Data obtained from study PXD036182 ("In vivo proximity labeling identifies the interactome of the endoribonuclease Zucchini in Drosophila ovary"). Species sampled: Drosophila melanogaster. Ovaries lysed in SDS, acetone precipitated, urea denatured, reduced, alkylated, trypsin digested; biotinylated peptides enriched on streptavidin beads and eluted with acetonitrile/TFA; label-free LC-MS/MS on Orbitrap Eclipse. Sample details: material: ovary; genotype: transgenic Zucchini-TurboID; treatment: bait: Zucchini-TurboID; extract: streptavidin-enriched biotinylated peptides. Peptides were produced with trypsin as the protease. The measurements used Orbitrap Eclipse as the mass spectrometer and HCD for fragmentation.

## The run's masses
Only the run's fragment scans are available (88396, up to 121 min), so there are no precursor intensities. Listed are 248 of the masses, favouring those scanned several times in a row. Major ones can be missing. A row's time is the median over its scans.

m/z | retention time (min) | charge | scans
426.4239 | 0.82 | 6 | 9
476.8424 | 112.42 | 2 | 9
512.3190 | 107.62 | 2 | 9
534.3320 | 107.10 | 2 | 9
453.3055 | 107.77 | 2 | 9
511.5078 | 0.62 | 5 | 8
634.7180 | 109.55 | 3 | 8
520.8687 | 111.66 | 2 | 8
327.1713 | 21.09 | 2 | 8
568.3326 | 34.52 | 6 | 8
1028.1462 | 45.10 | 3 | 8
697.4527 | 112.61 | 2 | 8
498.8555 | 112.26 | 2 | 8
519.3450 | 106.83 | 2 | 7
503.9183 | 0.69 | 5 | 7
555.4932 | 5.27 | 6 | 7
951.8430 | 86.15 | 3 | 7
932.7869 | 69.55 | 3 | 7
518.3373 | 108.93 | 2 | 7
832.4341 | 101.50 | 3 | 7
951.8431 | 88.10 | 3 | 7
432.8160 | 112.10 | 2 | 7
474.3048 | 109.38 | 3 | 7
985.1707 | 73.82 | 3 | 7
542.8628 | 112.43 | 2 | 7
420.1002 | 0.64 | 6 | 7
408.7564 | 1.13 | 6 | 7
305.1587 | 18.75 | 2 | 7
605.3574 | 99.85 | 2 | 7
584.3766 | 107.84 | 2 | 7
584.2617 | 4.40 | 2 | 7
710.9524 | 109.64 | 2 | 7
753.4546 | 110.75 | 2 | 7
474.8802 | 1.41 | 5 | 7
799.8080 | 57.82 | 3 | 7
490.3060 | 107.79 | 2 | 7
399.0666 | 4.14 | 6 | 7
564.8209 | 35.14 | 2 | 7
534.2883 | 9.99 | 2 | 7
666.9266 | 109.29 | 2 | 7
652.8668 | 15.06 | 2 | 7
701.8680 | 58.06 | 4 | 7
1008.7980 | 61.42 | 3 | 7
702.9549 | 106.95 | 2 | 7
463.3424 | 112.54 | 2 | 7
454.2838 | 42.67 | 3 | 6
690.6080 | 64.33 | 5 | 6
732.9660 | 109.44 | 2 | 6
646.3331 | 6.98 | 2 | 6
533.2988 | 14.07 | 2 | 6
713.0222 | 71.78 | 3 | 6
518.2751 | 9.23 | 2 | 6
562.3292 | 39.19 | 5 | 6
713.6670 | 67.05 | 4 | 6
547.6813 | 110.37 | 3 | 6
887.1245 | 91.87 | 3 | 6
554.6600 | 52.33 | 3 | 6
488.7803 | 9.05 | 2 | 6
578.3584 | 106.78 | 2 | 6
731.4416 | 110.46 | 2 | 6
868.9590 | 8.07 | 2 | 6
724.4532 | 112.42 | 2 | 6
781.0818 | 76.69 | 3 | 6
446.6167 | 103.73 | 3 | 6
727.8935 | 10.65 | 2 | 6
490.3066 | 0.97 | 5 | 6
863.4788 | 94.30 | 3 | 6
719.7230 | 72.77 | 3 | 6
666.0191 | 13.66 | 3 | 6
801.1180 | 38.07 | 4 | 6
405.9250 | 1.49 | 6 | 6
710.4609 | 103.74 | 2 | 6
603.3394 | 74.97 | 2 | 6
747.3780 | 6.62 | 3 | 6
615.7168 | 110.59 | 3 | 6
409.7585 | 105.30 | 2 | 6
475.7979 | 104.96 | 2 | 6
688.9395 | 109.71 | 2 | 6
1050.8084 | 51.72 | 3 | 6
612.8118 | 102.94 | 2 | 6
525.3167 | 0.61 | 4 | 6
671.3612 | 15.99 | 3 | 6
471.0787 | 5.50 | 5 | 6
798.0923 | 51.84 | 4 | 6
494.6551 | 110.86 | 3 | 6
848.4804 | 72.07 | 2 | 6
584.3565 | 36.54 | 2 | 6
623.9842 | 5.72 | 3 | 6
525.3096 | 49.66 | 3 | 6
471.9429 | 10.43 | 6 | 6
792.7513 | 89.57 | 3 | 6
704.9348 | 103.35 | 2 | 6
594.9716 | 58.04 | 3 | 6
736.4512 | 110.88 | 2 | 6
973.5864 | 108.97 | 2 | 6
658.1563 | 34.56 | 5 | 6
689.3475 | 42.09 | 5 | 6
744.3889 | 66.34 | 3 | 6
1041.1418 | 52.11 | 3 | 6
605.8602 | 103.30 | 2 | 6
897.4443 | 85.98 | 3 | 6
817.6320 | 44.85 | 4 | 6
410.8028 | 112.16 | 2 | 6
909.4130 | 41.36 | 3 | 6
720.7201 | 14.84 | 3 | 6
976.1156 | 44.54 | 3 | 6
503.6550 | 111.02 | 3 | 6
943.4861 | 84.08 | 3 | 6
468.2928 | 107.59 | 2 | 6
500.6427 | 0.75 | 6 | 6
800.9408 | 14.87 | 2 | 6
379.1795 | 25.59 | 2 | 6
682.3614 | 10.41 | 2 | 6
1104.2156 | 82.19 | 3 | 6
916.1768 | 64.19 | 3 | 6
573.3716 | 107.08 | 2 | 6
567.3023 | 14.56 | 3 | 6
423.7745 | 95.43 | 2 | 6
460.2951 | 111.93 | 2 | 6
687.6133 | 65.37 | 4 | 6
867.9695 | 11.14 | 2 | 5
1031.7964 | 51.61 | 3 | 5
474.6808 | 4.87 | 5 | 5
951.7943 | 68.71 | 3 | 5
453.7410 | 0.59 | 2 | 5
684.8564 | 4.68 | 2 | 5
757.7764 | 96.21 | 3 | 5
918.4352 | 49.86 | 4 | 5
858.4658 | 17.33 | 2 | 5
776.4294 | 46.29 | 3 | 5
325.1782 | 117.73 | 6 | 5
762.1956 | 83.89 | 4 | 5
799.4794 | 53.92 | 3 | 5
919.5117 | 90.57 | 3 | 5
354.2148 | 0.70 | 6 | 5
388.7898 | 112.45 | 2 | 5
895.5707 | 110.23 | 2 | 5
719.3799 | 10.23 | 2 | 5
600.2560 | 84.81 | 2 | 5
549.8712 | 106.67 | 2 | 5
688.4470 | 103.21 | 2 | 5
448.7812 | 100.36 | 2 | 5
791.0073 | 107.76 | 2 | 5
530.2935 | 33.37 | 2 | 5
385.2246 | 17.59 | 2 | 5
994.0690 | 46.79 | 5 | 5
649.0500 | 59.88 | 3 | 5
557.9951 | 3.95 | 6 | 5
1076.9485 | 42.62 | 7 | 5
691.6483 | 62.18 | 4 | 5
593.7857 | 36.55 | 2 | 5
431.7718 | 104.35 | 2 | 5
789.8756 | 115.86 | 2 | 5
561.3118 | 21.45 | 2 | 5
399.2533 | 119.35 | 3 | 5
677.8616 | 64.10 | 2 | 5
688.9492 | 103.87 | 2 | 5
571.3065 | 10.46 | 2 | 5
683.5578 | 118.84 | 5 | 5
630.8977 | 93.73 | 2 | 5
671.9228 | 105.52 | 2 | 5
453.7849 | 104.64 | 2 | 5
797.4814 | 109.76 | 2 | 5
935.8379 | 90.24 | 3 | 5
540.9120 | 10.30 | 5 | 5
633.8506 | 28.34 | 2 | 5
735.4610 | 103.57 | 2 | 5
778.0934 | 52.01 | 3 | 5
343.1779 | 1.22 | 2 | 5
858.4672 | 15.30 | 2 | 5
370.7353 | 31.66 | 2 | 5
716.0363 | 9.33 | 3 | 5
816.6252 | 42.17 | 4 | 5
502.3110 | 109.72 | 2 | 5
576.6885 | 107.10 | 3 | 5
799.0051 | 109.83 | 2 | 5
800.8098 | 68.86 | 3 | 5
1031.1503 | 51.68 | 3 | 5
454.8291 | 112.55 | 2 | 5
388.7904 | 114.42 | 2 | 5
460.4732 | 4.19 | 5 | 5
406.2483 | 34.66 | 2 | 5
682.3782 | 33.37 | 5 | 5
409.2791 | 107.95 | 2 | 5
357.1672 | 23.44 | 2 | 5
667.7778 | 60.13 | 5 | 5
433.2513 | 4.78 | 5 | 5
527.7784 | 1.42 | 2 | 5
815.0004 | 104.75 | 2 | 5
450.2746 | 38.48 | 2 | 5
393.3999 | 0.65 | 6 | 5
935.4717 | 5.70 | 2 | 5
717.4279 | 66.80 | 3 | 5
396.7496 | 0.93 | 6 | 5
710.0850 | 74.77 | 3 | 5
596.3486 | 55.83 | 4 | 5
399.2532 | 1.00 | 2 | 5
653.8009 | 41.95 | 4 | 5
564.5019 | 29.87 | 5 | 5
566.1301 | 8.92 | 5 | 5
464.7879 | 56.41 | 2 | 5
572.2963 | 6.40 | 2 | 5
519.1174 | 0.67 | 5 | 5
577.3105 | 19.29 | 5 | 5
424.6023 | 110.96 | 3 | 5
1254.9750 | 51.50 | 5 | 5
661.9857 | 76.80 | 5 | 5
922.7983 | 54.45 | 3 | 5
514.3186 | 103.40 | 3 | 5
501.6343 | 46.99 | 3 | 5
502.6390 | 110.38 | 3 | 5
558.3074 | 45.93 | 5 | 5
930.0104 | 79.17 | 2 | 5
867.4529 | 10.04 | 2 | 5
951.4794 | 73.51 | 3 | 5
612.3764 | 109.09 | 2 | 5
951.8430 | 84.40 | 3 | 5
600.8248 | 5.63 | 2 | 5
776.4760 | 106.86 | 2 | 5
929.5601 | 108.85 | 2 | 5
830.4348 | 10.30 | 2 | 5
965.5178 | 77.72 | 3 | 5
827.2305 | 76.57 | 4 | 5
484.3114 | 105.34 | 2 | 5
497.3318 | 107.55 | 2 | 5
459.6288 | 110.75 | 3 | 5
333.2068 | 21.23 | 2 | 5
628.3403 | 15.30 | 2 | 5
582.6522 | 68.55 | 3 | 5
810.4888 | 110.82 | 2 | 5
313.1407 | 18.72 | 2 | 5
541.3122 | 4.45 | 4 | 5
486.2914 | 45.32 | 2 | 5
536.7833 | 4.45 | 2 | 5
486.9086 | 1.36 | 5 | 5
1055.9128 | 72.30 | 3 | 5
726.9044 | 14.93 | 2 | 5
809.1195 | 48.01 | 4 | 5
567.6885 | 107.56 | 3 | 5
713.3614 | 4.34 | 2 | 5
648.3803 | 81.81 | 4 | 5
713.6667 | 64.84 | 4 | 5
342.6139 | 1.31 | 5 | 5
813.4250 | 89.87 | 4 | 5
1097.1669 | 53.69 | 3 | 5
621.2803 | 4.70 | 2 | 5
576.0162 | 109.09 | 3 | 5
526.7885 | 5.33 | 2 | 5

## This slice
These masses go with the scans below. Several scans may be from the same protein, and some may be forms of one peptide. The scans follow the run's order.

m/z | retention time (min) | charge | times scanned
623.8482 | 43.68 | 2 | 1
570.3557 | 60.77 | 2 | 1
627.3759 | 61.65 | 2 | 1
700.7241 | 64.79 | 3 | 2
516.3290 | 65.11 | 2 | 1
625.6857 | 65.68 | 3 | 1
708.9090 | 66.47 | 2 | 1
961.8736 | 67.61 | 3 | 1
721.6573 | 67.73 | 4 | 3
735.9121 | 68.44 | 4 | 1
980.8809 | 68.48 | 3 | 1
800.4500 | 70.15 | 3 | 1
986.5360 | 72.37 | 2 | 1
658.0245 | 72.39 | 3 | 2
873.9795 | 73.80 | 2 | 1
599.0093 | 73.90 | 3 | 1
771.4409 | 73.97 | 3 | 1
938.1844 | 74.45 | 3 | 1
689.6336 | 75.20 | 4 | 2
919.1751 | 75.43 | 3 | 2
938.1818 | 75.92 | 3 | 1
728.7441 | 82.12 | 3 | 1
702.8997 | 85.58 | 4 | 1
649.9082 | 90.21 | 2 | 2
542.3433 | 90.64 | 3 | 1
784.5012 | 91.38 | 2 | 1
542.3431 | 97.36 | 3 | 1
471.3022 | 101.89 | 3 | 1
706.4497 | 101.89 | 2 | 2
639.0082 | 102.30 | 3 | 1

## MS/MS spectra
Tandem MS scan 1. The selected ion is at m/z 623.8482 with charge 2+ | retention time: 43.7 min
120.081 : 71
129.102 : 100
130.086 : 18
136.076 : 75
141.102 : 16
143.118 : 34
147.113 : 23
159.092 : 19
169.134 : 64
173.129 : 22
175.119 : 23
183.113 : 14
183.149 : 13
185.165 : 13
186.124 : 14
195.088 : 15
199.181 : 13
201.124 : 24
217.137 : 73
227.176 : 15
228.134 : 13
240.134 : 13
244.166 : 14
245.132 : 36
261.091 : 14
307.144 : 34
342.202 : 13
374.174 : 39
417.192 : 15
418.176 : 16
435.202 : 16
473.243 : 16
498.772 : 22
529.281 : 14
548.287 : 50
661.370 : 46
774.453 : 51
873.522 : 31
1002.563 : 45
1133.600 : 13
Peak identities:
- 129.102: y1-H2O
- 130.086: y1-NH3
- 147.113: y1
- 199.181: int II-CO
- 217.137: a2
- 227.176: int II
- 245.132: b2
- 261.091: int ME
- 307.144: y2
- 342.202: int EVI
- 374.174: b3
- 417.192: y3-H2O
- 418.176: y3-NH3
- 435.202: y3
- 473.243: b4
- 548.287: y4
- 661.370: y5
- 774.453: y6
- 873.522: y7
- 1002.563: y8
- 1133.600: y9
Top hit: LMEVIILQC(cam)K 99%
Protein: GH01576p (msk, Q86NK4)

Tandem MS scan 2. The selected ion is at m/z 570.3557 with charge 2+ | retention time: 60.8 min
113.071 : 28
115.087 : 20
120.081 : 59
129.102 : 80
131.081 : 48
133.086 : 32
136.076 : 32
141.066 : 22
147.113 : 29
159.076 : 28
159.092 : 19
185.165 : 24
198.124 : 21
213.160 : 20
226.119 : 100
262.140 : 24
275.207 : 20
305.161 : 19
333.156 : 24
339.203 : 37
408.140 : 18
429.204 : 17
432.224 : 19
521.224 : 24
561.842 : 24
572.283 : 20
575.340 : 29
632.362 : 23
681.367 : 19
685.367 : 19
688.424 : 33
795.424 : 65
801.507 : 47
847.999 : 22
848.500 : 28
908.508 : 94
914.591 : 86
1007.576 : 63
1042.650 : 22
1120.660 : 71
Peak identities:
- 129.102: y1-H2O
- 147.113: y1
- 198.124: a2
- 226.119: b2
- 262.140: y2
- 339.203: b3
- 561.842: parent-NH3++
- 575.340: y5
- 688.424: y6
- 801.507: y7
- 914.591: y8
- 1042.650: y9
Top hit: PQLLLSILDK 99%
Protein: GH01576p (msk, Q86NK4)

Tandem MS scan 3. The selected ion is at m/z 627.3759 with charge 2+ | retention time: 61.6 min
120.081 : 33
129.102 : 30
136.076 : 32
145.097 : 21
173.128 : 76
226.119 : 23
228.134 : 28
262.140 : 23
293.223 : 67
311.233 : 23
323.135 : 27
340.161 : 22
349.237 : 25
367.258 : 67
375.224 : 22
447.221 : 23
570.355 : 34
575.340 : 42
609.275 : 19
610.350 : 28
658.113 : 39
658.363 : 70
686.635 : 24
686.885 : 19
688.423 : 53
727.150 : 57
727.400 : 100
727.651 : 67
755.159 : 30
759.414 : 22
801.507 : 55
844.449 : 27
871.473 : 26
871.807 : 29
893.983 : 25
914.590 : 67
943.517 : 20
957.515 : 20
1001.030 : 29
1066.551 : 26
Against scan 2, the neutral mass is about 114.04 Da heavier. Shared peaks include scan 2's y2, y5, y6, y7 and y8. Shifted by that mass: scan 2's b2 to 340.161 (b3 here).
Peak identities:
- 129.102: y1-H2O
- 262.140: y2
- 323.135: b3-NH3
- 340.161: b3
- 375.224: y3
- 570.355: y10++
- 575.340: y5
- 688.423: y6
- 801.507: y7
- 914.590: y8
Top hit: NPQLLLSILDK 99%
Protein: GH01576p (msk, Q86NK4)

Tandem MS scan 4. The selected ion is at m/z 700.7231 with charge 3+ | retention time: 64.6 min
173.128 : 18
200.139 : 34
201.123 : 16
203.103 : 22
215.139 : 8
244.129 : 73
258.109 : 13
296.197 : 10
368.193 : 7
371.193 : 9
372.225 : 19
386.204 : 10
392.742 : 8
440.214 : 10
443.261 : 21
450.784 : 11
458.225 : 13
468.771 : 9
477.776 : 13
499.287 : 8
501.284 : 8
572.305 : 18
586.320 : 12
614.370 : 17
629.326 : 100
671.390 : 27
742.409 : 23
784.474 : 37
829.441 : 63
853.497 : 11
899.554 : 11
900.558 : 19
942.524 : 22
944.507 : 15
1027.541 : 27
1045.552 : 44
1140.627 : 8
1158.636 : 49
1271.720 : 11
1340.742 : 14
Peak identities:
- 173.128: int IS-CO
- 200.139: int AK
- 201.123: int IS
- 215.139: int TL
- 244.129: y2
- 258.109: int GEA
- 371.193: int LGEA
- 372.225: y3
- 386.204: int GEAK
- 392.742: b7++
- 443.261: y4
- 501.284: b4
- 572.305: y5
- 614.370: b5
- 629.326: y6
- 671.390: b6
- 742.409: y7
- 784.474: b7
- 829.441: y8
- 942.524: y9
- 944.507: b8
- 1027.541: b9-H2O
- 1045.552: b9
- 1140.627: b10-H2O
- 1158.636: b10
- 1271.720: b11
- 1340.742: b12-H2O
Top hit: KLC(cam)VLGLC(cam)TLISLGEAKPQ 99%
Protein: GH01576p (msk, Q86NK4)

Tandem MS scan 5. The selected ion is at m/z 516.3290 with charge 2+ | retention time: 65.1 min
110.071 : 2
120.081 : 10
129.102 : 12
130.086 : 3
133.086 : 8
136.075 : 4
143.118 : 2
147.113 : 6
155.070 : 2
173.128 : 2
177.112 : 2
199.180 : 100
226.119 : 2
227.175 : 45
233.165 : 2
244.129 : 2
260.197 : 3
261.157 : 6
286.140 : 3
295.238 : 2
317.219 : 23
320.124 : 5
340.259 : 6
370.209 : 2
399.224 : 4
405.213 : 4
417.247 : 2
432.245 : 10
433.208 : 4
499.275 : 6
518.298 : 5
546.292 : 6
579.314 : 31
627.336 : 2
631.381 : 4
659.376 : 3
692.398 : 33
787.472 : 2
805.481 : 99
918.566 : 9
Peak identities:
- 120.081: immonium F
- 129.102: y1-H2O
- 130.086: y1-NH3
- 147.113: y1
- 199.180: a2
- 227.175: b2
- 260.197: y2
- 286.140: int DGL
- 317.219: y3
- 320.124: int FDG
- 340.259: b3
- 432.245: y4
- 433.208: int LFDG
- 579.314: y5
- 692.398: y6
- 787.472: y7-H2O
- 805.481: y7
- 918.566: y8
Top hit: LILLFDGLK 99%
Protein: GH01576p (msk, Q86NK4)

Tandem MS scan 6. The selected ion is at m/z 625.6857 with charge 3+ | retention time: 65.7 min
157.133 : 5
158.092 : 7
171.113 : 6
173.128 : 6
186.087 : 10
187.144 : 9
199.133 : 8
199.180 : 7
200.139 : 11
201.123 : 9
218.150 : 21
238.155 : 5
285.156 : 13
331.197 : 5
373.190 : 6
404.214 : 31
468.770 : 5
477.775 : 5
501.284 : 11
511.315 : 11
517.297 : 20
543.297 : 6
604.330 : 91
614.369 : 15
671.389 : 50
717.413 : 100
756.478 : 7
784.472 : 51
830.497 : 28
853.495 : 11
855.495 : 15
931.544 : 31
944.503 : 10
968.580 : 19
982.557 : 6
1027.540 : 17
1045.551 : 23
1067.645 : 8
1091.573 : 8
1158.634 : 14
Against scan 4, this peptide measures about 225.11 Da lighter. Recurring here: scan 4's b4, b5, b6, b7, b8, b9 and b10. Moved by the same mass: scan 4's y4 to 218.150 (y2 here), y6 to 404.214 (y4 here), y7 to 517.297 (y5 here), y8 to 604.330 (y6 here), y9 to 717.413 (y7 here).
Peak identities:
- 171.113: int LG
- 200.139: y2-H2O
- 201.123: y2-NH3
- 218.150: y2
- 373.190: int LC(cam)V
- 404.214: y4
- 501.284: b4
- 517.297: y5
- 604.330: y6
- 614.369: b5
- 671.389: b6
- 717.413: y7
- 756.478: a7
- 784.472: b7
- 830.497: y8
- 931.544: y9
- 944.503: b8
- 1027.540: b9-H2O
- 1045.551: b9
- 1091.573: y10
- 1158.634: b10
Top hit: KLC(cam)VLGLC(cam)TLISLGEAK 99%
Protein: GH01576p (msk, Q86NK4)

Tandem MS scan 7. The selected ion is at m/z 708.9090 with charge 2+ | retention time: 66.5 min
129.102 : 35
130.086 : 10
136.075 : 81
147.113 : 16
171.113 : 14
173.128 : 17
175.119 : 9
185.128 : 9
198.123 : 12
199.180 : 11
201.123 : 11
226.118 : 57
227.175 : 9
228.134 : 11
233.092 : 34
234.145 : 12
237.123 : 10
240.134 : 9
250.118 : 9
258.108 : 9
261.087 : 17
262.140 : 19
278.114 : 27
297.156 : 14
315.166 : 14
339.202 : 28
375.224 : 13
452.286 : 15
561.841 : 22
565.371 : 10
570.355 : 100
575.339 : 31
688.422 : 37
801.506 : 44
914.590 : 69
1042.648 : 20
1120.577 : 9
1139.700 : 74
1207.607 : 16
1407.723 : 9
Against scan 3, this peptide measures about 163.07 Da heavier. The peaks in common include that scan's y2, y3, y5, y6, y7, y8 and y10++.
Peak identities:
- 129.102: y1-H2O
- 130.086: y1-NH3
- 136.075: immonium Y
- 147.113: y1
- 173.128: int LS-CO
- 198.123: int PQ-CO
- 199.180: int LL-CO
- 201.123: int LS
- 226.118: int PQ
- 227.175: int LL
- 250.118: a2
- 261.087: b2-NH3
- 262.140: y2
- 278.114: b2
- 339.202: int PQL
- 375.224: y3
- 452.286: int PQLL
- 561.841: y10-NH3++
- 565.371: int PQLLL
- 570.355: y10++
- 575.339: y5
- 688.422: y6
- 801.506: y7
- 914.590: y8
- 1042.648: y9
- 1139.700: y10
Top hit: YNPQLLLSILDK 99%
Protein: GH01576p (msk, Q86NK4)

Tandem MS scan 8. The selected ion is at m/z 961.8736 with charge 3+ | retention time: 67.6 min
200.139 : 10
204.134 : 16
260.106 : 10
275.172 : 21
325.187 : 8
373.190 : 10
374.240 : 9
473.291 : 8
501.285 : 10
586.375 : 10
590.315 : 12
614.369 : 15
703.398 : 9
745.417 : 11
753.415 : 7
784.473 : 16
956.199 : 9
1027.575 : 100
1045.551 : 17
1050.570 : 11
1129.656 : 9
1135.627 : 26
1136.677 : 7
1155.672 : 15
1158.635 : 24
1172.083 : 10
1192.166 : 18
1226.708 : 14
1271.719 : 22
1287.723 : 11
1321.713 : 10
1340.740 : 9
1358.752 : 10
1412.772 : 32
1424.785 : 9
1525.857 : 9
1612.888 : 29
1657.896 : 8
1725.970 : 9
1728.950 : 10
Against scan 4, the neutral mass is about 783.45 Da heavier. Shared peaks include scan 4's b4, b5, b7, b9, b10 and b11. Moved by the same mass: scan 4's y2 to 1027.575 (y10 here), y3 to 1155.672 (y11 here), y4 to 1226.708 (y12 here), y6 to 1412.772 (y14 here), y7 to 1525.857 (y15 here).
Peak identities:
- 200.139: int AK
- 204.134: y2
- 260.106: int C(cam)V
- 275.172: y3
- 325.187: int PQV
- 373.190: int LC(cam)V
- 374.240: y4
- 473.291: a4
- 501.285: b4
- 586.375: a5
- 590.315: y6
- 614.369: b5
- 703.398: y7
- 784.473: b7
- 956.199: parent-NH3+++
- 1027.575: y10
- 1045.551: b9
- 1050.570: y20++
- 1135.627: y22++
- 1155.672: y11
- 1158.635: b10
- 1192.166: y23++
- 1226.708: y12
- 1271.719: b11
- 1321.713: y25++
- 1340.740: b25++
- 1358.752: b12
- 1412.772: y14
- 1525.857: y15
- 1612.888: y16
- 1657.896: b15
- 1725.970: y17
- 1728.950: b16
Top hit: KLC(cam)VLGLC(cam)TLISLGEAKPQVLSEVAGK 99%
Protein: GH01576p (msk, Q86NK4)

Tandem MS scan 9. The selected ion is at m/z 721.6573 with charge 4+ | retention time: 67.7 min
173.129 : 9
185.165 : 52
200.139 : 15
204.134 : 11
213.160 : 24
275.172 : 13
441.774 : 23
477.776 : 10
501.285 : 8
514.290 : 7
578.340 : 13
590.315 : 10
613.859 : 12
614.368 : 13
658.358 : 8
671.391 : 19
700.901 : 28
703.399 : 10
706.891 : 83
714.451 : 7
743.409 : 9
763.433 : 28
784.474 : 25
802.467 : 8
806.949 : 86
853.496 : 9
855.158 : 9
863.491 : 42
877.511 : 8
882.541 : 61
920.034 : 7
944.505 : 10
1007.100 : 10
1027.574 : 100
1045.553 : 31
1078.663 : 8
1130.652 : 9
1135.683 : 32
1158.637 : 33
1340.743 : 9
The same neutral mass as scan 8, at another charge and at about the same time. Recurring here: that scan's b9, b10, b25++, y2, y3, y6, y7 and y10.
Peak identities:
- 185.165: int VL-CO
- 200.139: int AK
- 204.134: y2
- 213.160: int VL
- 275.172: y3
- 501.285: b4
- 514.290: y10++
- 578.340: y11++
- 590.315: y6
- 613.859: y12++
- 614.368: b5
- 671.391: b6
- 703.399: y7
- 706.891: y14++
- 763.433: y15++
- 784.474: b7
- 802.467: y8
- 806.949: y16++
- 863.491: y17++
- 920.034: y18++
- 944.505: b8
- 1027.574: y10
- 1045.553: b9
- 1158.637: b10
- 1340.743: b25++
Top hit: KLC(cam)VLGLC(cam)TLISLGEAKPQVLSEVAGK 99%
Protein: GH01576p (msk, Q86NK4)

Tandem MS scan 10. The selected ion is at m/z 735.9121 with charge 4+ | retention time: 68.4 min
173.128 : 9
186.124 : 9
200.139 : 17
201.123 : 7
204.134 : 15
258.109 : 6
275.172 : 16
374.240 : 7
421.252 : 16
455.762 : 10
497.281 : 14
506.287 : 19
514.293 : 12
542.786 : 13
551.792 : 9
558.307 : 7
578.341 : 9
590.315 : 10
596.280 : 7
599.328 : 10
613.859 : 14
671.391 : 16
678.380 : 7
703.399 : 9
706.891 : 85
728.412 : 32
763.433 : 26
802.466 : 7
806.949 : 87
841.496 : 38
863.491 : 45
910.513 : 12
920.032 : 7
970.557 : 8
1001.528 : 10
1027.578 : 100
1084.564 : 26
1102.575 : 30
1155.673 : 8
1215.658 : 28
Relative to scan 9, this peptide measures about 57.02 Da heavier. Shared peaks include that scan's y10++, y11++, y12++, y14++, y15++, y16++, y17++ and y18++. Moved by the same mass: scan 9's b4 to 558.307, b5 to 671.391, b6 to 728.412, b7 to 841.496, b8 to 1001.528.
Peak identities:
- 173.128: int IS-CO
- 186.124: b1
- 200.139: int AK
- 201.123: int IS
- 204.134: y2
- 258.109: int GEA
- 275.172: y3
- 374.240: y4
- 421.252: b7++
- 514.293: y10++
- 542.786: b9-H2O++
- 551.792: b9++
- 558.307: b4
- 578.341: y11++
- 590.315: y6
- 599.328: b10-H2O++
- 613.859: y12++
- 671.391: b5
- 678.380: y13++
- 703.399: y7
- 706.891: y14++
- 728.412: b6
- 763.433: y15++
- 802.466: y8
- 806.949: y16++
- 841.496: b7
- 863.491: y17++
- 920.032: y18++
- 970.557: y19++
- 1001.528: b8
- 1027.578: y10
- 1084.564: b9-H2O
- 1102.575: b9
- 1155.673: y11
- 1215.658: b10
Top hit: (cam)-KLC(cam)VLGLC(cam)TLISLGEAKPQVLSEVAGK 70% / K(cam)LC(cam)VLGLC(cam)TLISLGEAKPQVLSEVAGK 15%
These differ only in where the modification sits.
Protein: GH01576p (msk, Q86NK4)

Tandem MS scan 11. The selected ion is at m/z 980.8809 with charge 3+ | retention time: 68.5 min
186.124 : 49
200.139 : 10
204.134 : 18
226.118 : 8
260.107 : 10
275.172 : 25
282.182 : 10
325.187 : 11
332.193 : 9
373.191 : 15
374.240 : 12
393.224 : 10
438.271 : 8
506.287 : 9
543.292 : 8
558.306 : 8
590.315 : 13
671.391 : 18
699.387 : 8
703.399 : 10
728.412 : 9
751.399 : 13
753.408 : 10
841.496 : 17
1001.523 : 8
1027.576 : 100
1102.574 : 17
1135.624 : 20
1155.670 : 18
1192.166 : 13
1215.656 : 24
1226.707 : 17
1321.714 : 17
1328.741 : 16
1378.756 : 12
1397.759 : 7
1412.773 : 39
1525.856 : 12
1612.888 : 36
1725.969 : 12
Against scan 9, this peptide measures about 57.02 Da heavier. Recurring here: scan 9's y2, y3, y6, y7 and y10. Shifted by that mass: scan 9's b4 to 558.306, b5 to 671.391, b6 to 728.412, b7 to 841.496, b8 to 1001.523.
Peak identities:
- 186.124: b1
- 200.139: int AK
- 204.134: y2
- 226.118: int PQ
- 260.107: int C(cam)V
- 275.172: y3
- 282.182: b2-NH3
- 325.187: int PQV
- 373.191: int LC(cam)V
- 374.240: y4
- 393.224: y8-NH3++
- 438.271: int PQVL
- 558.306: b4
- 590.315: y6
- 671.391: b5
- 699.387: b12-H2O++
- 703.399: y7
- 728.412: b6
- 841.496: b7
- 1001.523: b8
- 1027.576: y10
- 1102.574: b9
- 1135.624: y22++
- 1155.670: y11
- 1192.166: y23++
- 1215.656: b10
- 1226.707: y12
- 1321.714: y25++
- 1328.741: b11
- 1397.759: b26++
- 1412.773: y14
- 1525.856: y15
- 1612.888: y16
- 1725.969: y17
Top hit: (cam)-KLC(cam)VLGLC(cam)TLISLGEAKPQVLSEVAGK 85% / K(cam)LC(cam)VLGLC(cam)TLISLGEAKPQVLSEVAGK 5%
These differ only in where the modification sits.
Protein: GH01576p (msk, Q86NK4)

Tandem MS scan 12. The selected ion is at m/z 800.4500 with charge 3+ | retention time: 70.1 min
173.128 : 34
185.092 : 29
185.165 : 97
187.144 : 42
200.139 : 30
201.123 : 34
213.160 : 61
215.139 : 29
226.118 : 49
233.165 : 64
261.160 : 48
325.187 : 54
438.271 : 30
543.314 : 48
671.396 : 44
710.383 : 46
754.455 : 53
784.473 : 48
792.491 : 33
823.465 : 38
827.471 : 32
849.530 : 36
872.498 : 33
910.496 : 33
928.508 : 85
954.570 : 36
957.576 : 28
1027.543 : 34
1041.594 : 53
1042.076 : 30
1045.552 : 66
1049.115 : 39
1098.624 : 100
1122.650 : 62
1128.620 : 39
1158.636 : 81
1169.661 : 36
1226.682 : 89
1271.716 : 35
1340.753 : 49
Compared with scan 4, this peptide measures about 299.18 Da heavier. The peaks in common include that scan's b6, b7, b9, b10 and b11. Moved by the same mass: scan 4's y2 to 543.314 (y5 here), y6 to 928.508 (y9 here), y7 to 1041.594 (y10 here), y8 to 1128.620 (y11 here).
Peak identities:
- 201.123: y2-H2O
- 325.187: int PQV
- 438.271: int PQVL
- 543.314: y5
- 671.396: b6
- 784.473: b7
- 910.496: y9-H2O
- 928.508: y9
- 1027.543: b9-H2O
- 1041.594: y10
- 1045.552: b9
- 1128.620: y11
- 1158.636: b10
- 1271.716: b11
- 1340.753: b12-H2O
Top hit: KLC(cam)VLGLC(cam)TLISLGEAKPQVLS 90%
Protein: GH01576p (msk, Q86NK4)

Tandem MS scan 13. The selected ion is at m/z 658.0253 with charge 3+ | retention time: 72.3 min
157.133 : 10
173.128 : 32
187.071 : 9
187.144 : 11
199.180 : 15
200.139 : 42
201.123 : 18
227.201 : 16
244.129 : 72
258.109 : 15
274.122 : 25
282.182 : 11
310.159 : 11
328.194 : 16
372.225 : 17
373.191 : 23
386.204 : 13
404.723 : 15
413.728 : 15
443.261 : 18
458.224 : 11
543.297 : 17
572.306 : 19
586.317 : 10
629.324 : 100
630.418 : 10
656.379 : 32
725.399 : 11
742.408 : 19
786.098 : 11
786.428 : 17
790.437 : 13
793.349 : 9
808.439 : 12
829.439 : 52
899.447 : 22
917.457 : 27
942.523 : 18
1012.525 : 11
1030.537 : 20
Compared with scan 4, this peptide measures about 128.09 Da lighter. Shared peaks include scan 4's y2, y3, y4, y5, y6, y7, y8 and y9. Shifted by that mass: that scan's b4 to 373.191 (b3 here), b6 to 543.297 (b5 here), b7 to 656.379 (b6 here), b9 to 917.457 (b8 here), b10 to 1030.537 (b9 here).
Peak identities:
- 173.128: int IS-CO
- 187.071: int GE
- 200.139: int AK
- 201.123: int IS
- 244.129: y2
- 258.109: int GEA
- 274.122: b2
- 372.225: y3
- 373.191: b3
- 386.204: int GEAK
- 443.261: y4
- 543.297: b5
- 572.306: y5
- 629.324: y6
- 656.379: b6
- 742.408: y7
- 829.439: y8
- 899.447: b8-H2O
- 917.457: b8
- 942.523: y9
- 1012.525: b9-H2O
- 1030.537: b9
Top hit: LC(cam)VLGLC(cam)TLISLGEAKPQ 99%
Protein: GH01576p (msk, Q86NK4)

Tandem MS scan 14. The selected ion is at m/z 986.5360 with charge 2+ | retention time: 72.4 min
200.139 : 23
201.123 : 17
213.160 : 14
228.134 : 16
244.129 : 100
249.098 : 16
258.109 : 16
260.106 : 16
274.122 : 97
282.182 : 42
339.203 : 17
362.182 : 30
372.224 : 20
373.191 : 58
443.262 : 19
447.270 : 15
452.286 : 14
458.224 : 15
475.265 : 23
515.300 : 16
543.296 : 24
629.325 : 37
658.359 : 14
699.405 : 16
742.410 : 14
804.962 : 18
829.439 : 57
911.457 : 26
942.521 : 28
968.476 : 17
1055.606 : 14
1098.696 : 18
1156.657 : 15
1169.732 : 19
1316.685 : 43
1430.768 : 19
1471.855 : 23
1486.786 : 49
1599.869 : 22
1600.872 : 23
Same neutral mass as scan 13, at another charge and at about the same time. Shared peaks include scan 13's b5, y2, y3, y4, y6, y7, y8 and y9.
Peak identities:
- 200.139: int AK
- 201.123: int IS
- 213.160: int VL
- 244.129: y2
- 258.109: int GEA
- 260.106: int C(cam)V
- 274.122: b2
- 372.224: y3
- 373.191: b3
- 443.262: y4
- 515.300: a5
- 543.296: b5
- 629.325: y6
- 742.410: y7
- 829.439: y8
- 942.521: y9
- 1055.606: y10
- 1156.657: y11
- 1316.685: y12
- 1486.786: y14
- 1599.869: y15
- 1600.872: y15 M+1
Top hit: LC(cam)VLGLC(cam)TLISLGEAKPQ 99%
Protein: GH01576p (msk, Q86NK4)

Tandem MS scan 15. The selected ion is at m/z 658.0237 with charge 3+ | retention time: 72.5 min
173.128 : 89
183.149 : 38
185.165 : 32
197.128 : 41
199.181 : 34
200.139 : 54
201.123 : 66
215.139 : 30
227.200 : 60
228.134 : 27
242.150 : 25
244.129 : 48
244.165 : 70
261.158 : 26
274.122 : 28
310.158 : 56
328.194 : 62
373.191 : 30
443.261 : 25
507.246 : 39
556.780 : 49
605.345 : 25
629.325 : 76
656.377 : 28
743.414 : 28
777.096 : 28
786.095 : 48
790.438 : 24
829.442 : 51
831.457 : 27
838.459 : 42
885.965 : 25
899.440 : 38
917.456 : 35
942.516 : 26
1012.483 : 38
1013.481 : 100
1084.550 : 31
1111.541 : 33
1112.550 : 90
Same precursor as scan 13 and at about the same time. Shared peaks include that scan's b3, b6, b8, y2, y4, y6, y8 and y9.
Peak identities:
- 244.129: y2
- 274.122: b2
- 373.191: b3
- 443.261: y4
- 629.325: y6
- 656.377: b6
- 829.442: y8
- 899.440: b8-H2O
- 917.456: b8
- 942.516: y9
Top hit: LC(cam)VLGLC(cam)TLISLGEAKPQ 99%
Protein: GH01576p (msk, Q86NK4)

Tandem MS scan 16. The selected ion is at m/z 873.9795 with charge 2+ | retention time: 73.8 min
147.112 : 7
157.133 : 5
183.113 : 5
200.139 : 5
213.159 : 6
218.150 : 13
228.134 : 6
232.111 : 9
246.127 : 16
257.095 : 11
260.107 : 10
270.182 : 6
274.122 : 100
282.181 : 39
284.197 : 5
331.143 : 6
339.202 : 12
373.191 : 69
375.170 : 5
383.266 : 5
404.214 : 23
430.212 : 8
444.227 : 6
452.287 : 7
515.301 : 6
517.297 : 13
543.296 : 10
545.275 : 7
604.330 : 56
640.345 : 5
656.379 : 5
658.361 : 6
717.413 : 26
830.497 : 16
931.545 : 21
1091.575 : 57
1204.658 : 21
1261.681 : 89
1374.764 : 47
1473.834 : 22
Compared with scan 6, the neutral mass is about 128.09 Da lighter. The peaks in common include scan 6's y2, y4, y5, y6, y7, y8, y9 and y10. Shifted by that mass: that scan's b4 to 373.191 (b3 here), b6 to 543.296 (b5 here), b7 to 656.379 (b6 here).
Peak identities:
- 147.112: y1
- 200.139: y2-H2O
- 213.159: int VL
- 218.150: y2
- 232.111: int C(cam)V-CO
- 246.127: a2
- 260.107: int C(cam)V
- 270.182: int VLG
- 274.122: b2
- 284.197: int LGL
- 331.143: int GLC(cam)
- 373.191: b3
- 375.170: int LC(cam)T
- 383.266: int VLGL
- 404.214: y4
- 430.212: int C(cam)VLG
- 444.227: int LGLC(cam)
- 515.301: a5
- 517.297: y5
- 543.296: b5
- 604.330: y6
- 656.379: b6
- 717.413: y7
- 830.497: y8
- 931.545: y9
- 1091.575: y10
- 1204.658: y11
- 1261.681: y12
- 1374.764: y13
- 1473.834: y14
Top hit: LC(cam)VLGLC(cam)TLISLGEAK 99%
Protein: GH01576p (msk, Q86NK4)

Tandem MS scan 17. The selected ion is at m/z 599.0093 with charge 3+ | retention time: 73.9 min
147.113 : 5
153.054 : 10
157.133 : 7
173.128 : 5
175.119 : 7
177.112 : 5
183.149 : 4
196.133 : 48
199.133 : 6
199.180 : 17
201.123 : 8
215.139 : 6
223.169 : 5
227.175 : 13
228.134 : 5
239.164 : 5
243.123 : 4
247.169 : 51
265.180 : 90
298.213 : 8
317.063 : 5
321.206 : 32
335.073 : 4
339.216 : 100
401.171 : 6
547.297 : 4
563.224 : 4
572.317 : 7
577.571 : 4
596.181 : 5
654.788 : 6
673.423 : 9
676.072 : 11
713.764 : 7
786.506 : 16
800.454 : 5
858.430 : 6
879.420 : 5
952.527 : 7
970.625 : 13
Peak identities:
- 147.113: y1
- 786.506: y7
Top hit: DGALHMIGTLADVLLKK 60%
Protein: GH01576p (msk, Q86NK4), if the peptide is right

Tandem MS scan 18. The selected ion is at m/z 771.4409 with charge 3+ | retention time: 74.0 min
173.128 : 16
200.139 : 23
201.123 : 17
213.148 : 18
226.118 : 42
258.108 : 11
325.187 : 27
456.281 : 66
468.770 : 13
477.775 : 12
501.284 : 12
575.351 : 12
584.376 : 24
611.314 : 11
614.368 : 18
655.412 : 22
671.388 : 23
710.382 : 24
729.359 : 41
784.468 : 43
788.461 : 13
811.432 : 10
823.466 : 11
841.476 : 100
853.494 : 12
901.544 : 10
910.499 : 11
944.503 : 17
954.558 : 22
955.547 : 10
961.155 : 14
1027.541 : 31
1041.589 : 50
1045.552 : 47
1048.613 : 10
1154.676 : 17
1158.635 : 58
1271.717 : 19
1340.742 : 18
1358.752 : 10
Against scan 12, this peptide measures about 87.03 Da lighter. Shared peaks include that scan's b6, b7, b9, b10 and b11. Shifted by that mass: scan 12's y5 to 456.281 (y4 here), y9 to 841.476 (y8 here), y10 to 954.558 (y9 here), y11 to 1041.589 (y10 here).
Peak identities:
- 173.128: int IS-CO
- 200.139: int AK
- 201.123: int IS
- 226.118: int PQ
- 258.108: int GEA
- 325.187: int PQV
- 456.281: y4
- 501.284: b4
- 584.376: y5
- 614.368: b5
- 655.412: y6
- 671.388: b6
- 784.468: b7
- 823.466: y8-H2O
- 841.476: y8
- 944.503: b8
- 954.558: y9
- 1027.541: b9-H2O
- 1041.589: y10
- 1045.552: b9
- 1154.676: y11
- 1158.635: b10
- 1271.717: b11
- 1340.742: b12-H2O
- 1358.752: b12
Top hit: KLC(cam)VLGLC(cam)TLISLGEAKPQVL 99%
Protein: GH01576p (msk, Q86NK4)

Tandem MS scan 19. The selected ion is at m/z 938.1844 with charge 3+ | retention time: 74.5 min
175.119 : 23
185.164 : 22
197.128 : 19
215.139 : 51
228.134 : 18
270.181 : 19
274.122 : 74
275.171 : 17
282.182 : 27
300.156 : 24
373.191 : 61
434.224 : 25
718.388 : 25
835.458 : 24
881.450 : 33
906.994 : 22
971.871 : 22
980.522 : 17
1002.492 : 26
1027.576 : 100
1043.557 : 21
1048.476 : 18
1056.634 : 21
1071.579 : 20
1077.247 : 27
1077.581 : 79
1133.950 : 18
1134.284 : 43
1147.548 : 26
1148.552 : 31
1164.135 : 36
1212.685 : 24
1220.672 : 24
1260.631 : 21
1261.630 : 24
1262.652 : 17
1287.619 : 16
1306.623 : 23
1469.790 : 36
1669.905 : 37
Peak identities:
- 228.134: int VAG
- 270.181: int VLG
- 274.122: b2
- 275.171: y3
- 300.156: int LGE
- 373.191: b3
- 835.458: y16++
- 1027.576: y10
- 1164.135: y22++
- 1212.685: y11
- 1220.672: y23++
- 1469.790: y14
- 1669.905: y16
Top hit: LC(cam)VLGLC(cam)TLISLGEAK(cam)PQVLSEVAGK 40%
Protein: GH01576p (msk, Q86NK4), if the peptide is right

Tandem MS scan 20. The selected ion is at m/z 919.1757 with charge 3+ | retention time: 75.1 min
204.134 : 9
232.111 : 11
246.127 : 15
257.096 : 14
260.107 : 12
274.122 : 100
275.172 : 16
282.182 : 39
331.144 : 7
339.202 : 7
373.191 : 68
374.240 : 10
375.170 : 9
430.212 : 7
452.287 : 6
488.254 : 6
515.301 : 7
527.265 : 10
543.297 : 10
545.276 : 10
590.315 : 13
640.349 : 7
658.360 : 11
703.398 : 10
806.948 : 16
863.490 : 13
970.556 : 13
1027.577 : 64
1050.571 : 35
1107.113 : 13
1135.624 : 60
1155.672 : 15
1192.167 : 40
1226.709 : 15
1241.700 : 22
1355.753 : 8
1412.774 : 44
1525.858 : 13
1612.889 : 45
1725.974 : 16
Compared with scan 8, the neutral mass is about 128.09 Da lighter. Shared peaks include scan 8's y12, y14, y15, y16, y17, y20++, y22++ and y23++. Moved by the same mass: that scan's b4 to 373.191 (b3 here).
Peak identities:
- 204.134: y2
- 232.111: int C(cam)V-CO
- 246.127: a2
- 260.107: int C(cam)V
- 274.122: b2
- 275.172: y3
- 331.144: int GLC(cam)
- 373.191: b3
- 374.240: y4
- 375.170: int LC(cam)T
- 430.212: int C(cam)VLG
- 488.254: int LC(cam)TL
- 515.301: a5
- 543.297: b5
- 590.315: y6
- 703.398: y7
- 806.948: y16++
- 863.490: y17++
- 970.556: y19++
- 1027.577: y10
- 1050.571: y20++
- 1107.113: y21++
- 1135.624: y22++
- 1155.672: y11
- 1192.167: y23++
- 1226.709: y12
- 1241.700: y24++
- 1355.753: y13
- 1412.774: y14
- 1525.858: y15
- 1612.889: y16
- 1725.974: y17
Top hit: LC(cam)VLGLC(cam)TLISLGEAKPQVLSEVAGK 99%
Protein: GH01576p (msk, Q86NK4)

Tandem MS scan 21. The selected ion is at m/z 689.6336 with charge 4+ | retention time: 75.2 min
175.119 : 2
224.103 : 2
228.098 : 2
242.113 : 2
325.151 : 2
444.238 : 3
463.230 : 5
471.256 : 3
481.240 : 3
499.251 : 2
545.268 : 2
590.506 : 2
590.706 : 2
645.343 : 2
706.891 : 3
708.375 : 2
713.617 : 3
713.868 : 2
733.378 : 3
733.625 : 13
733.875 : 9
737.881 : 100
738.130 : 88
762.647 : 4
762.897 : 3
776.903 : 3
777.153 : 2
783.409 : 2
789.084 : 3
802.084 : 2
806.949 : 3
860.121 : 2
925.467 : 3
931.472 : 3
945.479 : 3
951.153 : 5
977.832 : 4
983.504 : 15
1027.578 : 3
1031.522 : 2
Relative to scan 9, the neutral mass is about 128.09 Da lighter. The peaks in common include scan 9's y10, y14++ and y16++.
Peak identities:
- 706.891: y14++
- 806.949: y16++
- 1027.578: y10
Top hit: LC(cam)VLGLC(cam)TLISLGEAKPQVLSEVAGK 60%
Protein: GH01576p (msk, Q86NK4), if the peptide is right

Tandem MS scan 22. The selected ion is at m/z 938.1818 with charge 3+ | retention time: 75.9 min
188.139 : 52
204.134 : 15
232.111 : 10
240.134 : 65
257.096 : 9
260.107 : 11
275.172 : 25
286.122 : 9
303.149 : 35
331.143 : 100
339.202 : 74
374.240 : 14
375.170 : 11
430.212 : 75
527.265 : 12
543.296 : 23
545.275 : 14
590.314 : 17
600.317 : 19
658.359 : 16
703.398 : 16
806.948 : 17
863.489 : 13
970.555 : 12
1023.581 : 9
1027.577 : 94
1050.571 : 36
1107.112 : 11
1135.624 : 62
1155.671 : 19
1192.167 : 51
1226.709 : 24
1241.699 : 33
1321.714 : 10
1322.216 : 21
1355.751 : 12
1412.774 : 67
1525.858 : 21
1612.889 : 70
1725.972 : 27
Compared with scan 20, the neutral mass is about 57.02 Da heavier. The peaks in common include that scan's y17, y17++, y19++, y20++, y21++, y22++, y23++ and y24++. Moved by the same mass: that scan's b2 to 331.143, b3 to 430.212, b5 to 600.317.
Peak identities:
- 204.134: y2
- 232.111: int C(cam)V-CO
- 260.107: int C(cam)V
- 275.172: y3
- 303.149: a2
- 331.143: b2
- 374.240: y4
- 375.170: int LC(cam)T
- 430.212: b3
- 543.296: b4
- 590.314: y6
- 600.317: b5
- 703.398: y7
- 806.948: y16++
- 863.489: y17++
- 970.555: y19++
- 1027.577: y10
- 1050.571: y20++
- 1107.112: y21++
- 1135.624: y22++
- 1155.671: y11
- 1192.167: y23++
- 1226.709: y12
- 1241.699: y24++
- 1321.714: y25++
- 1322.216: y25++ M+1
- 1355.751: y13
- 1412.774: y14
- 1525.858: y15
- 1612.889: y16
- 1725.972: y17
Top hit: (cam)-LC(cam)VLGLC(cam)TLISLGEAKPQVLSEVAGK 85%
Protein: GH01576p (msk, Q86NK4)

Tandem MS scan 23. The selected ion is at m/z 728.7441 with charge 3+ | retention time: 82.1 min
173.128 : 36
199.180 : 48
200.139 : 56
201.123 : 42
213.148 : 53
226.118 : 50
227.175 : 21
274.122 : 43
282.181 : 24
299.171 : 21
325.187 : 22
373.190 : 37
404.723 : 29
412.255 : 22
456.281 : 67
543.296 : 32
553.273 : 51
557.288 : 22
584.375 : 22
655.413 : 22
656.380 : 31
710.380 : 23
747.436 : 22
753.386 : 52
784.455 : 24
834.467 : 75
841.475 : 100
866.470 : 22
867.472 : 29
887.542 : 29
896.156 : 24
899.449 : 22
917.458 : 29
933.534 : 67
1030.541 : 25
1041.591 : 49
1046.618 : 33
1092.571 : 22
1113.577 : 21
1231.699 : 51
Relative to scan 18, the neutral mass is about 128.09 Da lighter. Recurring here: that scan's y4, y5, y6, y8 and y10. Shifted by that mass: scan 18's b4 to 373.190 (b3 here), b6 to 543.296 (b5 here), b7 to 656.380 (b6 here), b9 to 917.458 (b8 here), b10 to 1030.541 (b9 here).
Peak identities:
- 274.122: b2
- 325.187: int PQV
- 373.190: b3
- 456.281: y4
- 543.296: b5
- 584.375: y5
- 655.413: y6
- 656.380: b6
- 784.455: y7
- 841.475: y8
- 899.449: b8-H2O
- 917.458: b8
- 1030.541: b9
- 1041.591: y10
Top hit: LC(cam)VLGLC(cam)TLISLGEAKPQVL 99%
Protein: GH01576p (msk, Q86NK4)

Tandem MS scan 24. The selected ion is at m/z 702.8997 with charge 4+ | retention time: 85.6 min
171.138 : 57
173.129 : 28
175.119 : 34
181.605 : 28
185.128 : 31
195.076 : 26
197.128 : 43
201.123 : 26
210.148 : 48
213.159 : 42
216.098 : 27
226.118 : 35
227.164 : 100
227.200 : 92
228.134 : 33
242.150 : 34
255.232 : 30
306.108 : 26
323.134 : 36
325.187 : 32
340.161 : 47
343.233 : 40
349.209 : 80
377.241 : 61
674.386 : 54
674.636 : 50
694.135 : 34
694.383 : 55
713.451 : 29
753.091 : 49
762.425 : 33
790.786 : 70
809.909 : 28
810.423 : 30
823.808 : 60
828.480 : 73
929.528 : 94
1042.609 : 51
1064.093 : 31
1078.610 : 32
Peak identities:
- 195.076: b2-NH3
- 323.134: b3-NH3
- 325.187: int PQV
- 340.161: b3
- 343.233: y3
- 713.451: y6
- 828.480: y7
- 929.528: y8
- 1042.609: y9
Top hit: NPQVLAEIMRLTTNALLTDKELPVK selected as M+1 90%
Protein: GH01576p (msk, Q86NK4)

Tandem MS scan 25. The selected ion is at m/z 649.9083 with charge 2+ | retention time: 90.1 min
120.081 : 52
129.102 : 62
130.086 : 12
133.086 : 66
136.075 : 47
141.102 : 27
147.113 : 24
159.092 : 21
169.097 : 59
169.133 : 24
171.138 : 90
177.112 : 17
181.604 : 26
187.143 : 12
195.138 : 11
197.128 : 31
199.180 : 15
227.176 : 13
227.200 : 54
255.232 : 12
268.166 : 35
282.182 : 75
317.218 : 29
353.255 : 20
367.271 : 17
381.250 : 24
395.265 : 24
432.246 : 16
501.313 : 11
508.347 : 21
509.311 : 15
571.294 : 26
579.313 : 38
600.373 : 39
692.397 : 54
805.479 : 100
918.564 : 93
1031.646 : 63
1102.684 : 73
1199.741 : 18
Relative to scan 5, the neutral mass is about 267.16 Da heavier. Shared peaks include scan 5's y1, y3, y4, y5, y6, y7 and y8.
Peak identities:
- 120.081: immonium F
- 129.102: y1-H2O
- 130.086: y1-NH3
- 141.102: int PA-CO
- 147.113: y1
- 169.097: int PA
- 169.133: a2
- 197.128: b2
- 199.180: int LI-CO
- 227.176: int LI
- 268.166: b3
- 282.182: int PAL
- 317.218: y3
- 353.255: a4
- 381.250: b4
- 395.265: int PALI
- 432.246: y4
- 508.347: int PALIL
- 579.313: y5
- 600.373: y11++
- 692.397: y6
- 805.479: y7
- 918.564: y8
- 1031.646: y9
- 1102.684: y10
- 1199.741: y11
Top hit: VPALILLFDGLK 99%
Protein: GH01576p (msk, Q86NK4)

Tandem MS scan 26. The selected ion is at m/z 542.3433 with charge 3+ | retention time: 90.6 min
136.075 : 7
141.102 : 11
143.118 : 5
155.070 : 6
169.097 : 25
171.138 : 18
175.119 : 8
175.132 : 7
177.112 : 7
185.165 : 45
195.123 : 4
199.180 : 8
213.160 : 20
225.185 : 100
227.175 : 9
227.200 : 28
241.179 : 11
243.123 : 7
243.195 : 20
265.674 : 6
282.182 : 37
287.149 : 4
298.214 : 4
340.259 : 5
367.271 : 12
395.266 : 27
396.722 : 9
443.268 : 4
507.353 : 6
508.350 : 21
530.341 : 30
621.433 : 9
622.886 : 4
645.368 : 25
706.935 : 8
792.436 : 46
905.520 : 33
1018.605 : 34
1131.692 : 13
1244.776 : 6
Against scan 25, this peptide measures about 326.21 Da heavier. Moved by the same mass: scan 25's y5 to 905.520 (y7 here), y6 to 1018.605 (y8 here), y7 to 1131.692 (y9 here), y8 to 1244.776 (y10 here).
Peak identities:
- 141.102: int PA-CO
- 169.097: int PA
- 175.119: y1
- 185.165: a2
- 199.180: int LI-CO
- 213.160: b2
- 227.175: int LI
- 265.674: y4++
- 282.182: int PAL
- 298.214: int ALI
- 340.259: int LIL
- 395.266: int PALI
- 396.722: y6++
- 508.350: int PALIL
- 530.341: y4
- 621.433: int PALILL
- 622.886: y10++
- 645.368: y5
- 706.935: y12++
- 792.436: y6
- 905.520: y7
- 1018.605: y8
- 1131.692: y9
- 1244.776: y10
Top hit: IVPALILLFDGLK(cam)R 70%
Protein: GH01576p (msk, Q86NK4), if the peptide is right

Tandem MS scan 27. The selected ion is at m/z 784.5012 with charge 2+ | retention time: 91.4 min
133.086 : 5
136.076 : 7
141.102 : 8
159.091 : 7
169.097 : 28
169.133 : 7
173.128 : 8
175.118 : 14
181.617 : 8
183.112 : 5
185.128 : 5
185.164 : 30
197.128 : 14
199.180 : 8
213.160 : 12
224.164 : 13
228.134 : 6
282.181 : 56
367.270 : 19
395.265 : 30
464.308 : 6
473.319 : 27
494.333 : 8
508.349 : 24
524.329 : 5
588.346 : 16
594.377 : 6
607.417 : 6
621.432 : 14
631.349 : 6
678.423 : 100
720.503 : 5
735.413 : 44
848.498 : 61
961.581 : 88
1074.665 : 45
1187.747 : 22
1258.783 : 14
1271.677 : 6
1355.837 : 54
Against scan 25, the neutral mass is about 269.19 Da heavier. Shifted by that mass: scan 25's y5 to 848.498 (y7 here), y6 to 961.581 (y8 here), y7 to 1074.665 (y9 here), y8 to 1187.747 (y10 here).
Peak identities:
- 141.102: int PA-CO
- 169.097: int PA
- 169.133: int VP-CO
- 175.118: y1
- 185.128: int AL
- 185.164: a2
- 197.128: int VP
- 213.160: b2
- 282.181: int PAL
- 395.265: int PALI
- 473.319: y4
- 494.333: b5
- 508.349: int PALIL
- 588.346: y5
- 594.377: y10++
- 607.417: b6
- 621.432: int PALILL
- 678.423: y12++
- 720.503: b7
- 735.413: y6
- 848.498: y7
- 961.581: y8
- 1074.665: y9
- 1187.747: y10
- 1258.783: y11
- 1355.837: y12
Top hit: IVPALILLFDGLKR 99%
Protein: GH01576p (msk, Q86NK4)

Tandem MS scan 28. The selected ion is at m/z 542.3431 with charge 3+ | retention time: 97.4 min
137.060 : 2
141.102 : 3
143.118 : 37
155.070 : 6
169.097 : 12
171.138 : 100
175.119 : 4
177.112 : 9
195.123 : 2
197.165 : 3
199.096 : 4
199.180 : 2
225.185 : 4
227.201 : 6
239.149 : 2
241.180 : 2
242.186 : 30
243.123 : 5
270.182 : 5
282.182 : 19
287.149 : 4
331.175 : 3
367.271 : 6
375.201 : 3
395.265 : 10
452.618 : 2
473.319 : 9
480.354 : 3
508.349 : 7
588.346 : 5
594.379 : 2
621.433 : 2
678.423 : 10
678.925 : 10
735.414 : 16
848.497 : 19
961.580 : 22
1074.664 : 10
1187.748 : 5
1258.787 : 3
Relative to scan 27, the neutral mass is about 57.02 Da heavier. Recurring here: that scan's y6, y7, y8, y9, y10, y10++, y11 and y12++. Moved by the same mass: that scan's b2 to 270.182.
Peak identities:
- 141.102: int PA-CO
- 143.118: a1
- 169.097: int PA
- 175.119: y1
- 242.186: a2
- 270.182: b2
- 282.182: int PAL
- 395.265: int PALI
- 452.618: y12+++
- 473.319: y4
- 508.349: int PALIL
- 588.346: y5
- 594.379: y10++
- 621.433: int PALILL
- 678.423: y12++
- 678.925: y12++ M+1
- 735.414: y6
- 848.497: y7
- 961.580: y8
- 1074.664: y9
- 1187.748: y10
- 1258.787: y11
Top hit: (cam)-IVPALILLFDGLKR 70%
Protein: GH01576p (msk, Q86NK4), if the peptide is right

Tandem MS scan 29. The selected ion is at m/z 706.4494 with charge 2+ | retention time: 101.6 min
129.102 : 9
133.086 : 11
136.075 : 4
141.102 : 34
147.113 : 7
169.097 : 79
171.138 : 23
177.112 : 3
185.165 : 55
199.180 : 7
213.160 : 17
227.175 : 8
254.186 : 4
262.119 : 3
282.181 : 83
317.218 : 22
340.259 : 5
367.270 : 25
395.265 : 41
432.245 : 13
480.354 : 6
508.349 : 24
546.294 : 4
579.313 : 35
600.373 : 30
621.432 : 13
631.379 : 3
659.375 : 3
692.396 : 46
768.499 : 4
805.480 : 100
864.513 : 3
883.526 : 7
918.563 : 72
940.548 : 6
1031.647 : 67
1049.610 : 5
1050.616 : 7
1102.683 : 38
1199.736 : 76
Against scan 25, this peptide measures about 113.08 Da heavier. The peaks in common include scan 25's y5, y6, y7, y8, y9, y10, y11 and y11++.
Peak identities:
- 129.102: y1-H2O
- 141.102: int PA-CO
- 147.113: y1
- 169.097: int PA
- 185.165: a2
- 199.180: int LI-CO
- 213.160: b2
- 227.175: int LI
- 282.181: int PAL
- 317.218: y3
- 340.259: int LIL
- 395.265: int PALI
- 432.245: y4
- 508.349: int PALIL
- 579.313: y5
- 600.373: y11++
- 621.432: int PALILL
- 692.396: y6
- 805.480: y7
- 918.563: y8
- 1031.647: y9
- 1102.683: y10
- 1199.736: y11
Top hit: IVPALILLFDGLK 99%
Protein: GH01576p (msk, Q86NK4)

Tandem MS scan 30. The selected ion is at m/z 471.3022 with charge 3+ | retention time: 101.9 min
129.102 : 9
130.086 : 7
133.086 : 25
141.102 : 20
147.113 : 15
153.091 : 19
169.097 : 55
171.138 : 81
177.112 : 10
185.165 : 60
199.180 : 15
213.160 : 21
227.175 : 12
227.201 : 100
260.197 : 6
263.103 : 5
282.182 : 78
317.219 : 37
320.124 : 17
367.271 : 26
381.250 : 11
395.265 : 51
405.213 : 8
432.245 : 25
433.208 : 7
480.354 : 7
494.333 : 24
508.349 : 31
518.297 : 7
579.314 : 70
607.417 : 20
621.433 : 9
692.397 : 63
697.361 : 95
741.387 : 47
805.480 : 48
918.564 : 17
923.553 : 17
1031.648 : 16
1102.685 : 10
Same neutral mass as scan 29, in a different charge state and at about the same time. The peaks in common include scan 29's y3, y4, y5, y6, y7, y8, y9 and y10.
Peak identities:
- 129.102: y1-H2O
- 130.086: y1-NH3
- 147.113: y1
- 185.165: a2
- 213.160: b2
- 260.197: y2
- 282.182: int PAL
- 317.219: y3
- 320.124: int FDG
- 381.250: b4
- 395.265: int PALI
- 432.245: y4
- 433.208: int LFDG
- 494.333: b5
- 508.349: int PALIL
- 579.314: y5
- 607.417: b6
- 621.433: int PALILL
- 692.397: y6
- 805.480: y7
- 918.564: y8
- 1031.648: y9
- 1102.685: y10
Top hit: IVPALILLFDGLK 99%
Protein: GH01576p (msk, Q86NK4)

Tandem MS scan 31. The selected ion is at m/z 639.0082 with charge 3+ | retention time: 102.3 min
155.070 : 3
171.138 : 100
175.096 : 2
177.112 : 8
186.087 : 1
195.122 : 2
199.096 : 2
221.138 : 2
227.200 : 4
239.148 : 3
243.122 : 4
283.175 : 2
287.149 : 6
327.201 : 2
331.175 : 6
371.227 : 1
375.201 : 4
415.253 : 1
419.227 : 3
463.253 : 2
Peak identities:
- 186.087: b2
Top hit: GQIDSVIHMFVELALSR 60%
Protein: GH01576p (msk, Q86NK4), if the peptide is right

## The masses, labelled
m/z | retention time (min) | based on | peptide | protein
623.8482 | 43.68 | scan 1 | LMEVIILQC(cam)K | msk
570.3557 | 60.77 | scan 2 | PQLLLSILDK | msk
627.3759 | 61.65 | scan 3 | NPQLLLSILDK | msk
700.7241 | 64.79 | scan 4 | KLC(cam)VLGLC(cam)TLISLGEAKPQ | msk
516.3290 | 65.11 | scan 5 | LILLFDGLK | msk
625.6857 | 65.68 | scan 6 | KLC(cam)VLGLC(cam)TLISLGEAK | msk
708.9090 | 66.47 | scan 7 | YNPQLLLSILDK | msk
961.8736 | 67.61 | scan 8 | KLC(cam)VLGLC(cam)TLISLGEAKPQVLSEVAGK | msk
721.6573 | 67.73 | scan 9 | KLC(cam)VLGLC(cam)TLISLGEAKPQVLSEVAGK | msk
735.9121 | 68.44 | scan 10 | (cam)-KLC(cam)VLGLC(cam)TLISLGEAKPQVLSEVAGK (site uncertain) | msk
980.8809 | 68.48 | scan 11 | (cam)-KLC(cam)VLGLC(cam)TLISLGEAKPQVLSEVAGK (site uncertain) | msk
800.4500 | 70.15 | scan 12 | KLC(cam)VLGLC(cam)TLISLGEAKPQVLS | msk
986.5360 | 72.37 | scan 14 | LC(cam)VLGLC(cam)TLISLGEAKPQ | msk
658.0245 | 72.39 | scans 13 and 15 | LC(cam)VLGLC(cam)TLISLGEAKPQ | msk
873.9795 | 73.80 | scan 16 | LC(cam)VLGLC(cam)TLISLGEAK | msk
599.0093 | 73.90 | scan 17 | DGALHMIGTLADVLLKK (uncertain) | msk, if the peptide is right
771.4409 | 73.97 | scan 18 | KLC(cam)VLGLC(cam)TLISLGEAKPQVL | msk
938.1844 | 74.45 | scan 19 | LC(cam)VLGLC(cam)TLISLGEAK(cam)PQVLSEVAGK (only a guess) | msk, if the peptide is right
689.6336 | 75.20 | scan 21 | LC(cam)VLGLC(cam)TLISLGEAKPQVLSEVAGK (uncertain) | msk, if the peptide is right
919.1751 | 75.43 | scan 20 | LC(cam)VLGLC(cam)TLISLGEAKPQVLSEVAGK | msk
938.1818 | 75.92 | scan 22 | (cam)-LC(cam)VLGLC(cam)TLISLGEAKPQVLSEVAGK | msk
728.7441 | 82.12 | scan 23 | LC(cam)VLGLC(cam)TLISLGEAKPQVL | msk
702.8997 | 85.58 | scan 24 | NPQVLAEIMRLTTNALLTDKELPVK selected as M+1 | msk
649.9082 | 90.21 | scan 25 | VPALILLFDGLK | msk
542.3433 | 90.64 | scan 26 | IVPALILLFDGLK(cam)R (uncertain) | msk, if the peptide is right
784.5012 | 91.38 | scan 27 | IVPALILLFDGLKR | msk
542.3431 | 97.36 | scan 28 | (cam)-IVPALILLFDGLKR (uncertain) | msk, if the peptide is right
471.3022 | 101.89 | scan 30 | IVPALILLFDGLK | msk
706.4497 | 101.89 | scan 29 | IVPALILLFDGLK | msk
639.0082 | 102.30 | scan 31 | GQIDSVIHMFVELALSR (uncertain) | msk, if the peptide is right

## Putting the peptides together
- Scans 1, 2, 3, 4, 5, 6, 7, 8, 9, 10, 11, 12, 13, 14, 15, 16, 18, 20, 22, 23, 24, 25, 27, 29 and 30: 18 peptides of GH01576p (msk, Q86NK4). These scans cover residues 492-516, 740-749, 790-801 and 832-872 of its 1049 residues. Scans 17, 19, 21, 26, 28 and 31 may belong here too.